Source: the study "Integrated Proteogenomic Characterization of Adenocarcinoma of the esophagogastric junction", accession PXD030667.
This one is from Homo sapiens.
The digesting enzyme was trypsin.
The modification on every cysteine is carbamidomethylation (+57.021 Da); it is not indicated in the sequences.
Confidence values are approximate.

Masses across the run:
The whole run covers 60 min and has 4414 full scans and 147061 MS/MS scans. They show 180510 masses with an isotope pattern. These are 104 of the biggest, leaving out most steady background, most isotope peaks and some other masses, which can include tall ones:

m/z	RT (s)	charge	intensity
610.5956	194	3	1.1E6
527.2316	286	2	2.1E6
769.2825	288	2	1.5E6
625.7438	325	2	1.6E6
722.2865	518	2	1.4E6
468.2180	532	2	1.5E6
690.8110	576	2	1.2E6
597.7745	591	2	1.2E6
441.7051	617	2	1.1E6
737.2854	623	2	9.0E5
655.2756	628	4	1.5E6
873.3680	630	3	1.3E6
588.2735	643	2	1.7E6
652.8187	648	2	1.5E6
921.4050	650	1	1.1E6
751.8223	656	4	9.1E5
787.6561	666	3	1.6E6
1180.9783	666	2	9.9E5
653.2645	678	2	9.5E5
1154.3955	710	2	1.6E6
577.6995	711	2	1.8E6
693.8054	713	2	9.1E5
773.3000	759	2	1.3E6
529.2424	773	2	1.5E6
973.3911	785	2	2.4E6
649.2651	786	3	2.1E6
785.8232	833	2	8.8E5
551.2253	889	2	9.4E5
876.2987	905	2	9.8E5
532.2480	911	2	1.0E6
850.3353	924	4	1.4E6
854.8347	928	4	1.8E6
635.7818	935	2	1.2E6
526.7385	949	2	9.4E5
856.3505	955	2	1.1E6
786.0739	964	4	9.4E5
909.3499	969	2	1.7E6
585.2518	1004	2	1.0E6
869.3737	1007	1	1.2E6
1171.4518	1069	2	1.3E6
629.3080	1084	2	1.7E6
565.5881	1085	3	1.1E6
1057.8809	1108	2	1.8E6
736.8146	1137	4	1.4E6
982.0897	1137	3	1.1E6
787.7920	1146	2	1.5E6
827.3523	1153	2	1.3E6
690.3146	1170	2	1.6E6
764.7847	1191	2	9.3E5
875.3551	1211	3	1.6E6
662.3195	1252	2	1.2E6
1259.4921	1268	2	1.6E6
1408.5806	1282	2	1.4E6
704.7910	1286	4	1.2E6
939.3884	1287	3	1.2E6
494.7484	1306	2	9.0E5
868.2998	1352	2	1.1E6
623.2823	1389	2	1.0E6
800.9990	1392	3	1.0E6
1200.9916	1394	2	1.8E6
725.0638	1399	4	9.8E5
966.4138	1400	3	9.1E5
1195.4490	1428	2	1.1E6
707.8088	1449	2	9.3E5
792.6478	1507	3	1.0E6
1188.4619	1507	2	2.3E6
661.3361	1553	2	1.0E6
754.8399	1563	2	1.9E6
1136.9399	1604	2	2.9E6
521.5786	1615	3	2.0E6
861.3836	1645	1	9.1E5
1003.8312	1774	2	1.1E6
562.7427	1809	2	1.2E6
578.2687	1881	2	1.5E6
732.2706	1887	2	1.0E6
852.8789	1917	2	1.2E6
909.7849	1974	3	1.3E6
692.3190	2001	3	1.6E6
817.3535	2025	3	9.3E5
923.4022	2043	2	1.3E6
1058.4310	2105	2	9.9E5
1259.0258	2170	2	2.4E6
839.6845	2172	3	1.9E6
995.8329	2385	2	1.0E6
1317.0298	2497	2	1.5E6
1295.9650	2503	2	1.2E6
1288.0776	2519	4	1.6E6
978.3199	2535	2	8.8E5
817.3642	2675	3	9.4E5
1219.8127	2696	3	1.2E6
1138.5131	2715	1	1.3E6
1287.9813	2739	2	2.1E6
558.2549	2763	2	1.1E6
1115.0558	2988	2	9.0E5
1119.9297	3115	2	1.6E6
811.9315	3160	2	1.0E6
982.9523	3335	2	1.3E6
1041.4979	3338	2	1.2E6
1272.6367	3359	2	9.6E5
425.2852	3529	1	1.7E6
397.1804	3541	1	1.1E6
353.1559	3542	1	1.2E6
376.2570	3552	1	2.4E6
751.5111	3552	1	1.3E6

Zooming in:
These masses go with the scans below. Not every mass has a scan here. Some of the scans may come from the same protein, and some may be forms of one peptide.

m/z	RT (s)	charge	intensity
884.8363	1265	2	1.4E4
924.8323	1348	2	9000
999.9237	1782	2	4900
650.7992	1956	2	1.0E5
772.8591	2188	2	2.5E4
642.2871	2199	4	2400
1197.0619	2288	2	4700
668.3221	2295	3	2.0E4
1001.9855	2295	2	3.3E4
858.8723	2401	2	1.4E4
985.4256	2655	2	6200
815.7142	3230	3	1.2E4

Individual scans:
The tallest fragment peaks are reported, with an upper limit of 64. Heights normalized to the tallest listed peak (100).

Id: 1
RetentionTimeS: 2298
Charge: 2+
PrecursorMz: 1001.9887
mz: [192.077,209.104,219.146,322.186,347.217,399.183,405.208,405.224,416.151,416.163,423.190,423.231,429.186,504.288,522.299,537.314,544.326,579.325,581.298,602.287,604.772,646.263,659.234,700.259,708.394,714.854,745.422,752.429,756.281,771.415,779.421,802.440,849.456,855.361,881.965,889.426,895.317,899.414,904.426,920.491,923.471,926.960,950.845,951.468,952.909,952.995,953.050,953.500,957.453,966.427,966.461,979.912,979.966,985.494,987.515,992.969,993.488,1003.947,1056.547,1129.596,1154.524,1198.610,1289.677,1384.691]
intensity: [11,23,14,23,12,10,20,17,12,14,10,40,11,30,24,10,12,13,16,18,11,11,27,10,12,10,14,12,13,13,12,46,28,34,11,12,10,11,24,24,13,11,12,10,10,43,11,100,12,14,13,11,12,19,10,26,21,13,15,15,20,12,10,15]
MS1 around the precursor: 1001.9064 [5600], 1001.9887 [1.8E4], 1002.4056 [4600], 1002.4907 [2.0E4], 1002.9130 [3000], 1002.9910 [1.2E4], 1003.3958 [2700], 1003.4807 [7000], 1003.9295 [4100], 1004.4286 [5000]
Peptide call: AHLTVGQAAAGGS(ph)GNLLTER - confident, 99%
Source protein: Plakophilin-2 (PKP2, Q99959)
Matched peaks:
209.104: b2+
322.186: b3+
405.208: y3+
405.224: b4-H2O+
423.231: b4+
504.288: b5-H2O+
522.299: b5+
579.325: b6+
604.772: y12-NH3++
745.422: y6+
802.440: y7+
849.456: b9+
889.426: y18-NH3++
920.491: b10+
952.995: prec-H3PO4++
957.453: y19-H2O++
966.461: y19++
985.494: y10-H3PO4+
992.969: prec-H2O++
993.488: prec-NH3++
1056.547: y11-H3PO4+
1154.524: y11+
1198.610: y13-H3PO4+

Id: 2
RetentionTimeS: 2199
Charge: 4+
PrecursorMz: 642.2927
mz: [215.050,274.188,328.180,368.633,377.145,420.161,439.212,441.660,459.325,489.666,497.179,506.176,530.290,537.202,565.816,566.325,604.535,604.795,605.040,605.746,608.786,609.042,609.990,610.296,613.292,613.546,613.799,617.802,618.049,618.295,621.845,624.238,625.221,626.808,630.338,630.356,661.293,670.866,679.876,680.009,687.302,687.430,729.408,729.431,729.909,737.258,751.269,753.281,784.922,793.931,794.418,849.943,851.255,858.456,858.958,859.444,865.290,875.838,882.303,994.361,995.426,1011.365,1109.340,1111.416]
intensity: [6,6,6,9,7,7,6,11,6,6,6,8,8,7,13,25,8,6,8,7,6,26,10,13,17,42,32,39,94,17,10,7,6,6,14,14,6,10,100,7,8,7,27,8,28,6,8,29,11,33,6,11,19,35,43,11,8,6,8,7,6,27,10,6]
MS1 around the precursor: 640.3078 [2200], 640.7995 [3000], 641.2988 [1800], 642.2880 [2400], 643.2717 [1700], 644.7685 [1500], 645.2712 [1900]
Peptide call: DHS(ph)SQSEEEVVEGEKEVEALKK - possible, 55%; alternatively DHSS(ph)QSEEEVVEGEKEVEALKK - unlikely, 35%; alternatively DHSSQS(ph)EEEVVEGEKEVEALKK - unlikely, 5%
Source protein: BCL2/adenovirus E1B 19 kDa protein-interacting protein 3-like (BNIP3L, O60238)
Matched peaks for the leading candidate:
377.145: b7-H3PO4++
441.660: b8-H3PO4++
459.325: y4+
506.176: b9-H3PO4++
537.202: b5-H3PO4+
565.816: y10++
617.802: prec-H3PO4++++
618.049: prec-H3PO4++++ isotope
618.295: prec-H3PO4++++ 2nd isotope
624.238: b6-H3PO4+
630.338: y11++
670.866: y12-H2O++
679.876: y12++
687.430: y6+
729.408: y13++
729.909: y13++ isotope
753.281: b7-H3PO4+
784.922: y14-H2O++
793.931: y14++
849.943: y15-NH3++
851.255: b7+
858.456: y15++
858.958: y15++ isotope
875.838: b15++
882.303: b8-H3PO4+
1011.365: b9-H3PO4+
1109.340: b9+

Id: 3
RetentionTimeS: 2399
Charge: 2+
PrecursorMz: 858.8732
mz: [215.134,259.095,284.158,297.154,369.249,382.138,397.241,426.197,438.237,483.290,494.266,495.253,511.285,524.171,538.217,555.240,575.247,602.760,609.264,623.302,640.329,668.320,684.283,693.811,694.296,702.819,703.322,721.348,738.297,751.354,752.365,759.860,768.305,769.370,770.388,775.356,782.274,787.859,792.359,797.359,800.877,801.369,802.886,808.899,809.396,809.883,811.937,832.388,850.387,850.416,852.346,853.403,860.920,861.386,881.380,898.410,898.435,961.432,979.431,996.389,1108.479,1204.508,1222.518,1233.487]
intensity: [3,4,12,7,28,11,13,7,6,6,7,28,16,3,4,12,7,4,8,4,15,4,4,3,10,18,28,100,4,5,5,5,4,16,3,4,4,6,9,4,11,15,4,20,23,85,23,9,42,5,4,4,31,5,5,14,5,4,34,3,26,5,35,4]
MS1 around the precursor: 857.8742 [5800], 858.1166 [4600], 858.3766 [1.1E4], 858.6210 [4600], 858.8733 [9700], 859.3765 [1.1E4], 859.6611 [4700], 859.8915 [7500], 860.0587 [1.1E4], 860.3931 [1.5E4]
Peptide call: TLS(ph)INEEEPEGGFSK - probable, 90%; alternatively T(ph)LSINEEEPEGGFSK - unlikely, 10%
Source protein: Liprin-beta-2 (PPFIBP2, Q8ND30)
Matched peaks for the leading candidate:
284.158: b3-H3PO4+
382.138: b3+
397.241: b4-H3PO4+
438.237: y4+
495.253: y5+
511.285: b5-H3PO4+
524.171: internal S(ph)INE
575.247: internal PEGGFS
602.760: y11-H2O++
609.264: b5+
640.329: b6-H3PO4+
702.819: y13-H3PO4++
703.322: y13-H3PO4++ isotope
721.348: y7+
738.297: b6+
769.370: b7-H3PO4+
809.883: prec-H3PO4++
832.388: y8-H2O+
850.387: y8+
898.410: b8-H3PO4+
961.432: y9-H2O+
979.431: y9+
996.389: b8+
1108.479: y10+
1204.508: y11-H2O+
1222.518: y11+

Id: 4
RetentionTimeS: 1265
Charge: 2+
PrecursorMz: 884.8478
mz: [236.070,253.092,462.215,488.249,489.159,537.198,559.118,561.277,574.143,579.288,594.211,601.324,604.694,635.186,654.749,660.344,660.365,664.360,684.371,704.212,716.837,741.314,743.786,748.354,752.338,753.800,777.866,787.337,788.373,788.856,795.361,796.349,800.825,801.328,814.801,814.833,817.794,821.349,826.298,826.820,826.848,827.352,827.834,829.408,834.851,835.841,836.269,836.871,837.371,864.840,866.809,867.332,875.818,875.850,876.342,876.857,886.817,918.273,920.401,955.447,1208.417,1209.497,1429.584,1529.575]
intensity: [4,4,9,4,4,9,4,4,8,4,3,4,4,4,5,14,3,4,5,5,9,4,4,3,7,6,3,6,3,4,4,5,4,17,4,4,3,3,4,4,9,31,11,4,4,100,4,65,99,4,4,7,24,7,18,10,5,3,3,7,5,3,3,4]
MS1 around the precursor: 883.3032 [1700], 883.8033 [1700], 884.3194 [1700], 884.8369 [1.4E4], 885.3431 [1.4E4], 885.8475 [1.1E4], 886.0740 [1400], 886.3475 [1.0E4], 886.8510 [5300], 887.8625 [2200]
Peptide call: DHSS(ph)QSEEEVVEGEK - likely, 75%; alternatively DHS(ph)SQSEEEVVEGEK - unlikely, 20%
Source protein: BCL2/adenovirus E1B 19 kDa protein-interacting protein 3-like (BNIP3L, O60238)
Matched peaks for the leading candidate:
253.092: b2+
462.215: y4+
537.198: b5-H3PO4+
635.186: b5+
660.365: y6+
704.212: b6-H2O+
827.352: y14++
875.850: prec-H2O++
876.342: prec-NH3++
1208.417: b10+
1209.497: b11-H3PO4+
1429.584: y12+

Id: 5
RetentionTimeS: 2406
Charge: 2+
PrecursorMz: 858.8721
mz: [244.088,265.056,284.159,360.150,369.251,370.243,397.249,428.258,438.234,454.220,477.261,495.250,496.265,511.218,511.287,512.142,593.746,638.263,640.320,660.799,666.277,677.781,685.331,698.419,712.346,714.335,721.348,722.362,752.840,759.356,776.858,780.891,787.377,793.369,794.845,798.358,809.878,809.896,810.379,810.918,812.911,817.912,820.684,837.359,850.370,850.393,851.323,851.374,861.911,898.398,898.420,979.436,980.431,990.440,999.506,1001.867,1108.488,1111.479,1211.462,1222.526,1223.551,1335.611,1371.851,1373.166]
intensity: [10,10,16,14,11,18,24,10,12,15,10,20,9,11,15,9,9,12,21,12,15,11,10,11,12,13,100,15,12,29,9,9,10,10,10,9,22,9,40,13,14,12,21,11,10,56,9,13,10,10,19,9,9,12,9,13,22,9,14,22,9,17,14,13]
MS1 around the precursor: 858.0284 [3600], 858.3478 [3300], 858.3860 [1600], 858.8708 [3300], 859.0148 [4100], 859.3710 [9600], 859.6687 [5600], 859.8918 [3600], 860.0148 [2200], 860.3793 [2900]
The same precursor as scan 3 and at about the same time. Recurring here: scan 3's y4+, y5+, y7+, y8+, y9+, y10+ and y11+.
Peptide call: TLS(ph)INEEEPEGGFSK - possible, 60%; alternatively T(ph)LSINEEEPEGGFSK - unlikely, 35%
Source protein: Liprin-beta-2 (PPFIBP2, Q8ND30)
Matched peaks for the leading candidate:
284.159: b3-H3PO4+
397.249: b4-H3PO4+
438.234: y4+
495.250: y5+
511.287: b5-H3PO4+
640.320: b6-H3PO4+
721.348: y7+
759.356: y14-H3PO4++
809.878: prec-H3PO4++
810.379: prec-H3PO4++ isotope
850.370: prec-NH3++
850.393: y8+
898.420: b8-H3PO4+
979.436: y9+
980.431: y9+ isotope
1108.488: y10+
1222.526: y11+
1335.611: y12+

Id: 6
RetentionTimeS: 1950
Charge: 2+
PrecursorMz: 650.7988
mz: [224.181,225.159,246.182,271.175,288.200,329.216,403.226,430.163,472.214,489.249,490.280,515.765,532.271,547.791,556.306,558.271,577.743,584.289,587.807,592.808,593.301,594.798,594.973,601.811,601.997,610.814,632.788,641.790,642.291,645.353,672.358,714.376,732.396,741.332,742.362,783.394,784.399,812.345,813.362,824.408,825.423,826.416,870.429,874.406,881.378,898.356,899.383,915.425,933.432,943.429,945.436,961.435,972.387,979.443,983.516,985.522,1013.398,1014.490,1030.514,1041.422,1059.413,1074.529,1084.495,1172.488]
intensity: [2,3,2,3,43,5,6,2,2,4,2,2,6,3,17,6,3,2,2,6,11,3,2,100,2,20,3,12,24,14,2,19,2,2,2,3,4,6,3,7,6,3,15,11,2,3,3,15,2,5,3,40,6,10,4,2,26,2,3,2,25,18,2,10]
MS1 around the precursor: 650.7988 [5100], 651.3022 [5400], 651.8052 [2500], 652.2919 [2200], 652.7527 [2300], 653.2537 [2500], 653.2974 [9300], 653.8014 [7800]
Peptide call: KLSCS(ph)LEDLR - confident, 99%
Source protein: Liprin-beta-2 (PPFIBP2, Q8ND30)
Matched peaks:
225.159: b2-NH3+
271.175: y2-NH3+
288.200: y2+
329.216: b3+
403.226: y3+
472.214: b4-NH3+
489.249: b4+
532.271: y4+
558.271: b5-H3PO4+
577.743: y9-H2O++
601.811: prec-H3PO4++
641.790: prec-H2O++
642.291: prec-NH3++
645.353: y5+
714.376: y6-H3PO4+
812.345: y6+
874.406: y7-H3PO4+
915.425: b8-H3PO4+
961.435: y8-H3PO4+
972.387: y7+
1013.398: b8+
1041.422: y8-H2O+
1059.413: y8+
1074.529: y9-H3PO4+
1172.488: y9+

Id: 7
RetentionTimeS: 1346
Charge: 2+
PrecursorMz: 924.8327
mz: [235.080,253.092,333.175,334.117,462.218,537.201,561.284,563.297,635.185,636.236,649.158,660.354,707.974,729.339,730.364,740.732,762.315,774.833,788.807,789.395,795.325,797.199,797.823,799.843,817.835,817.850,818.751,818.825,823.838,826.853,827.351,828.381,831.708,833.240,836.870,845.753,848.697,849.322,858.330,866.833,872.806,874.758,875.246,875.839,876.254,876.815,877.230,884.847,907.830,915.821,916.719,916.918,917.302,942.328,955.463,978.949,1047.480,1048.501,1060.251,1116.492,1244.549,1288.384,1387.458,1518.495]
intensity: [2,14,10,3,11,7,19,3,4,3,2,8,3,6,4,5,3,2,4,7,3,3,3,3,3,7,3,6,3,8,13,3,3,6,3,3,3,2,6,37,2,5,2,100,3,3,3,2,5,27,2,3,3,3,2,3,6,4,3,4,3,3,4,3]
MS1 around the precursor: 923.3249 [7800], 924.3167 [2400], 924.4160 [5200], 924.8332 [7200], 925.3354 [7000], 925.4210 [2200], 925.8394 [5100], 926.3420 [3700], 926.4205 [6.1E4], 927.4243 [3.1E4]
Peptide call: DHS(ph)SQS(ph)EEEVVEGEK - likely, 75%; alternatively DHSS(ph)QS(ph)EEEVVEGEK - unlikely, 20%
Source protein: BCL2/adenovirus E1B 19 kDa protein-interacting protein 3-like (BNIP3L, O60238)
Matched peaks for the leading candidate:
235.080: b2-H2O+
253.092: b2+
333.175: y3+
462.218: y4+
537.201: b5-H3PO4+
561.284: y5+
635.185: b5+
660.354: y6+
789.395: y7+
833.240: b7-H3PO4+
875.839: prec-H3PO4++
915.821: prec-H2O++
1047.480: y9+
1060.251: b8+
1116.492: y10-H3PO4+
1244.549: y11-H3PO4+
1288.384: b10+

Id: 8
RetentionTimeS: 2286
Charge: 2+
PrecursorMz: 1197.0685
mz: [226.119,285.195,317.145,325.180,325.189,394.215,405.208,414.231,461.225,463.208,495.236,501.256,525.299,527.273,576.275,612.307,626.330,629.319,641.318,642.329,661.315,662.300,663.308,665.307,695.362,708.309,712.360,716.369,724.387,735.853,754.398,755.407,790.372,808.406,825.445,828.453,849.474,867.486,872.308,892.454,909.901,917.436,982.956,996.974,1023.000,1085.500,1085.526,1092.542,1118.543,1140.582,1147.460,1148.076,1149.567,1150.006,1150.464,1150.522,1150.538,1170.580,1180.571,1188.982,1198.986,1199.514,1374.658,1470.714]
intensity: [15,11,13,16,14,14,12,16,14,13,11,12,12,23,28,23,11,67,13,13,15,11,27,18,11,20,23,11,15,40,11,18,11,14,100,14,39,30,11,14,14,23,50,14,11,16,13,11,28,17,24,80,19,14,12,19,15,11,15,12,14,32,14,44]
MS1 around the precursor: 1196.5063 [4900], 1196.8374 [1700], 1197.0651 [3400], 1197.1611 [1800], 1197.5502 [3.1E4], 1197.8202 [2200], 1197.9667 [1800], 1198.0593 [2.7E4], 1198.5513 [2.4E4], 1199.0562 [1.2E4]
Peptide call: IATQSQIT(ph)PPGTPSSALSSGEQR - probable, 85%; alternatively another sequence or form - unlikely, 15%
Source protein: Spindle and centriole-associated protein 1 (SPICE1, Q8N0Z3)
Matched peaks:
317.145: internal TQS
414.231: b4+
576.275: y5+
612.307: b6-NH3+
629.319: b6+
663.308: y6+
724.387: b7-H2O+
735.853: y15++
825.445: b8-H3PO4+
917.436: y9-NH3+
1118.543: y11+
1148.076: prec-H3PO4++
1470.714: y15+

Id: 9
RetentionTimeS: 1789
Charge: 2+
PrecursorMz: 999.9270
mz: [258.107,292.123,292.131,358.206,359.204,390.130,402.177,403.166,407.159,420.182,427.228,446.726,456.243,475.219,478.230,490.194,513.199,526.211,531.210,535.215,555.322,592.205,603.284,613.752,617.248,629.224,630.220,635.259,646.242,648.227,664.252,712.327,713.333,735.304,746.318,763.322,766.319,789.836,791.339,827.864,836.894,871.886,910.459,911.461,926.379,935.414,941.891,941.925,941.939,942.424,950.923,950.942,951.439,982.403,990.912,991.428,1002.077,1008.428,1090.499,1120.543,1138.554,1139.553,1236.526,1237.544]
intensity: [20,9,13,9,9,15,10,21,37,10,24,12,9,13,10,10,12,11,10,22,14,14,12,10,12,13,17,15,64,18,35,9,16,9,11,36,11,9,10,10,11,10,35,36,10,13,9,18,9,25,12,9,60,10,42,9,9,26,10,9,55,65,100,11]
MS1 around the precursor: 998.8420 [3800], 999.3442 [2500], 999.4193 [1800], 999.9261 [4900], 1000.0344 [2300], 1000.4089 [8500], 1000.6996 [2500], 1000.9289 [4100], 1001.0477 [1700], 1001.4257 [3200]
Peptide call: EQYQDVPMPEEKS(ph)NPK - confident, 99%
Source protein: Plakophilin-2 (PKP2, Q99959)
Matched peaks:
258.107: b2+
358.206: y3+
403.166: b3-H2O+
420.182: internal QYQ
427.228: y4-H3PO4+
531.210: b4-H2O+
535.215: internal QYQD
555.322: y5-H3PO4+
646.242: b5-H2O+
664.252: b5+
712.327: internal PMPEEK
763.322: b6+
789.836: y13++
910.459: y8-H3PO4+
911.461: y8-H3PO4+ isotope
935.414: y15++
950.942: prec-H3PO4++
990.912: prec-H2O++
991.428: b8+
1008.428: y8+
1138.554: y10-H3PO4+
1139.553: y10-H3PO4+ isotope
1236.526: y10+

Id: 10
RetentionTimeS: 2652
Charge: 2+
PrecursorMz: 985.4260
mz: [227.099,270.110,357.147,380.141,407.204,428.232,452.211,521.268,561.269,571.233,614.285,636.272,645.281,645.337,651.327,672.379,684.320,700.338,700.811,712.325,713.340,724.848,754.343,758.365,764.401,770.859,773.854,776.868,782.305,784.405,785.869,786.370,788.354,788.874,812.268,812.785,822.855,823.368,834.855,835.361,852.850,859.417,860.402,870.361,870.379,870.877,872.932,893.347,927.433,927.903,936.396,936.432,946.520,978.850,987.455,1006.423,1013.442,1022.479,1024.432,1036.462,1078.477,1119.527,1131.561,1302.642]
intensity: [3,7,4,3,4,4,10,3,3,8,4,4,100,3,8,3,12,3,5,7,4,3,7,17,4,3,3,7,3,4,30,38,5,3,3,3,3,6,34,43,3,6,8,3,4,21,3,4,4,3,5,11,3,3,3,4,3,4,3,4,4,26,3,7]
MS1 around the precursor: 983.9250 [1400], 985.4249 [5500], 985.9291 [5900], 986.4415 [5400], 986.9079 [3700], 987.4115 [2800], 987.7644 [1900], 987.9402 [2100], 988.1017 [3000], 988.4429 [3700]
Peptide call: ETAPGDIS(ph)PYTIPEEDR - confident, 99%
Source protein: Importin-7 (IPO7, O95373)
Matched peaks:
270.110: internal PGD
571.233: b6+
645.281: y5+
651.327: y11-H3PO4++
684.320: b7+
758.365: y6+
785.869: y14-H3PO4++
786.370: y14-H3PO4++ isotope
834.855: y14++
835.361: y14++ isotope
859.417: y7+
870.379: y15++
936.432: prec-H3PO4++
1013.442: b10-H3PO4+
1022.479: y8+
1119.527: y9+

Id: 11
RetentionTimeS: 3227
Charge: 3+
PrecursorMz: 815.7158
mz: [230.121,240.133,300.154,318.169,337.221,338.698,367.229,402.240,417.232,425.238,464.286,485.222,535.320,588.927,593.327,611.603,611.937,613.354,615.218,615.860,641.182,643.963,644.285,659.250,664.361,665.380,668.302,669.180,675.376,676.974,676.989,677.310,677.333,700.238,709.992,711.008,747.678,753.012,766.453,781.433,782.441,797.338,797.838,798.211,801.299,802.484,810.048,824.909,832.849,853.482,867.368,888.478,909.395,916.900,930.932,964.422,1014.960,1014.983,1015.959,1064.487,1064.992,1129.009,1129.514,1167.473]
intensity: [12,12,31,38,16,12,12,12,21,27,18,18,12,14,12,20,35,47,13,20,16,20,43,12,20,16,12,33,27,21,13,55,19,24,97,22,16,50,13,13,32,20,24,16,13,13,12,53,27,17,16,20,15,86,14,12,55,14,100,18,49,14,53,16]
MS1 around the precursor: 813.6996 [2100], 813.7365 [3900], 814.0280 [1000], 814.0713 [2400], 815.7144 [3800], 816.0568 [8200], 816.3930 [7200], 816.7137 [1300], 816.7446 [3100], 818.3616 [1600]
Peptide call: no reliable match

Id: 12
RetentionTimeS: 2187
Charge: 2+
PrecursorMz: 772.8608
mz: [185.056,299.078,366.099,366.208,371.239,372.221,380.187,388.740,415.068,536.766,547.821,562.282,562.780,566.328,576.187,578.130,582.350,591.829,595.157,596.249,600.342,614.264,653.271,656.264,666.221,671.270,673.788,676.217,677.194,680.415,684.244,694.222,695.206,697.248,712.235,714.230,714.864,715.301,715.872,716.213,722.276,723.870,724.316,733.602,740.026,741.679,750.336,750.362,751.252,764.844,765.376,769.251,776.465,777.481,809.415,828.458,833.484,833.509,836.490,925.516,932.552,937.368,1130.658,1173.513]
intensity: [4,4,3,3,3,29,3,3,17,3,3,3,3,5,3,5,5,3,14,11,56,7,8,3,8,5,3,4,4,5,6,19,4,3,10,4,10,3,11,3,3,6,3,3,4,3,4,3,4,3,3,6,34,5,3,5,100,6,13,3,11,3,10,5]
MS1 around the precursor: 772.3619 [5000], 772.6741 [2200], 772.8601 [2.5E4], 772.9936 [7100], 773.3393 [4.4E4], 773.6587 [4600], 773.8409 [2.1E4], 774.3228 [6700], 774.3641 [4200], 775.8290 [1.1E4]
Peptide call: CSS(ph)PTVGPPPLPQK - probable, 90%; alternatively CS(ph)SPTVGPPPLPQK - unlikely, 5%
Source protein: Liprin-beta-2 (PPFIBP2, Q8ND30)
Matched peaks for the leading candidate:
372.221: y3+
388.740: y7++
415.068: b3+
582.350: y5+
595.157: b5-H2O+
600.342: y12-H3PO4++
614.264: b6-H3PO4+
671.270: b7-H3PO4+
684.244: a6+
694.222: b6-H2O+
712.235: b6+
723.870: prec-H3PO4++
751.252: b7-H2O+
769.251: b7+
776.465: y7+
833.484: y8+
932.552: y9+
1130.658: y11+
1173.513: b11+

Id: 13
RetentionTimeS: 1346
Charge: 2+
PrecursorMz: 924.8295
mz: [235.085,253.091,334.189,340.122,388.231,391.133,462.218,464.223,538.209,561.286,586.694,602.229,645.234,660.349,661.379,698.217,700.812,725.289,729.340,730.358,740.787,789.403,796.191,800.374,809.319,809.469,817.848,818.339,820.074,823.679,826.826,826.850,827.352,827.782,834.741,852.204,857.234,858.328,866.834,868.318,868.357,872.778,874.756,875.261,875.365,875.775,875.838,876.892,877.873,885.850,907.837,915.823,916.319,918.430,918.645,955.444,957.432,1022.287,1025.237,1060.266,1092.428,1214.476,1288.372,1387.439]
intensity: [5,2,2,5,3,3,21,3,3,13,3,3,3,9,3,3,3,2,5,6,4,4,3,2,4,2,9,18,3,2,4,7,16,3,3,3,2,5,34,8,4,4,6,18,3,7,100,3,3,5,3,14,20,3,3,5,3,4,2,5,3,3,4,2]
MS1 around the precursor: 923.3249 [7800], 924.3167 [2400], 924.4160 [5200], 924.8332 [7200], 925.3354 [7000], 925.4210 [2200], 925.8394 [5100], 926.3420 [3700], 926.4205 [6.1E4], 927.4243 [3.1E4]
Peptide call: DHSS(ph)QS(ph)EEEVVEGEK - probable, 95%; alternatively DHS(ph)SQS(ph)EEEVVEGEK - unlikely, 5%
Source protein: BCL2/adenovirus E1B 19 kDa protein-interacting protein 3-like (BNIP3L, O60238)
Matched peaks for the leading candidate:
235.085: b2-H2O+
253.091: b2+
340.122: b3+
462.218: y4+
561.286: y5+
645.234: b11-H3PO4++
660.349: y6+
789.403: y7+
818.339: y14-H3PO4++
858.328: y14-H2O++
875.838: prec-H3PO4++
915.823: prec-H2O++
916.319: prec-NH3++
918.430: y8+
1060.266: b8+
1214.476: y10+
1288.372: b10+
1387.439: b11+

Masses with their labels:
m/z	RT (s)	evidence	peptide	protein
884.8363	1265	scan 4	DHSS(ph)QSEEEVVEGEK (site uncertain)	BNIP3L
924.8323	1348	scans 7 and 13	DHSS(ph)QS(ph)EEEVVEGEK (site uncertain)	BNIP3L
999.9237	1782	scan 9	EQYQDVPMPEEKS(ph)NPK	PKP2
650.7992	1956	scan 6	KLSCS(ph)LEDLR	PPFIBP2
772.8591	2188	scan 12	CSS(ph)PTVGPPPLPQK (site uncertain)	PPFIBP2
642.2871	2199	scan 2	DHS(ph)SQSEEEVVEGEKEVEALKK (site uncertain)	BNIP3L
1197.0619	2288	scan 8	IATQSQIT(ph)PPGTPSSALSSGEQR	SPICE1
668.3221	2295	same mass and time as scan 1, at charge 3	AHLTVGQAAAGGS(ph)GNLLTER	PKP2
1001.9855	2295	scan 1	AHLTVGQAAAGGS(ph)GNLLTER	PKP2
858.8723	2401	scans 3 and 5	TLS(ph)INEEEPEGGFSK (site uncertain)	PPFIBP2
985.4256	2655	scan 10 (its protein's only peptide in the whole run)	ETAPGDIS(ph)PYTIPEEDR	IPO7 (rests on one peptide)
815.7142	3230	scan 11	unassigned	-

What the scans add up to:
- Scans 1 and 9: 2 peptides of Plakophilin-2 (PKP2, Q99959). These scans cover residues 317-336 and 657-672 of its 881 residues.
- Scans 2, 4, 7 and 13: 2 peptides of BCL2/adenovirus E1B 19 kDa protein-interacting protein 3-like (BNIP3L, O60238). These scans cover residues 115-136 of its 219 residues.
- Scans 3, 5, 6 and 12: 3 peptides of Liprin-beta-2 (PPFIBP2, Q8ND30). These scans cover residues 327-341, 361-374 and 383-392 of its 876 residues.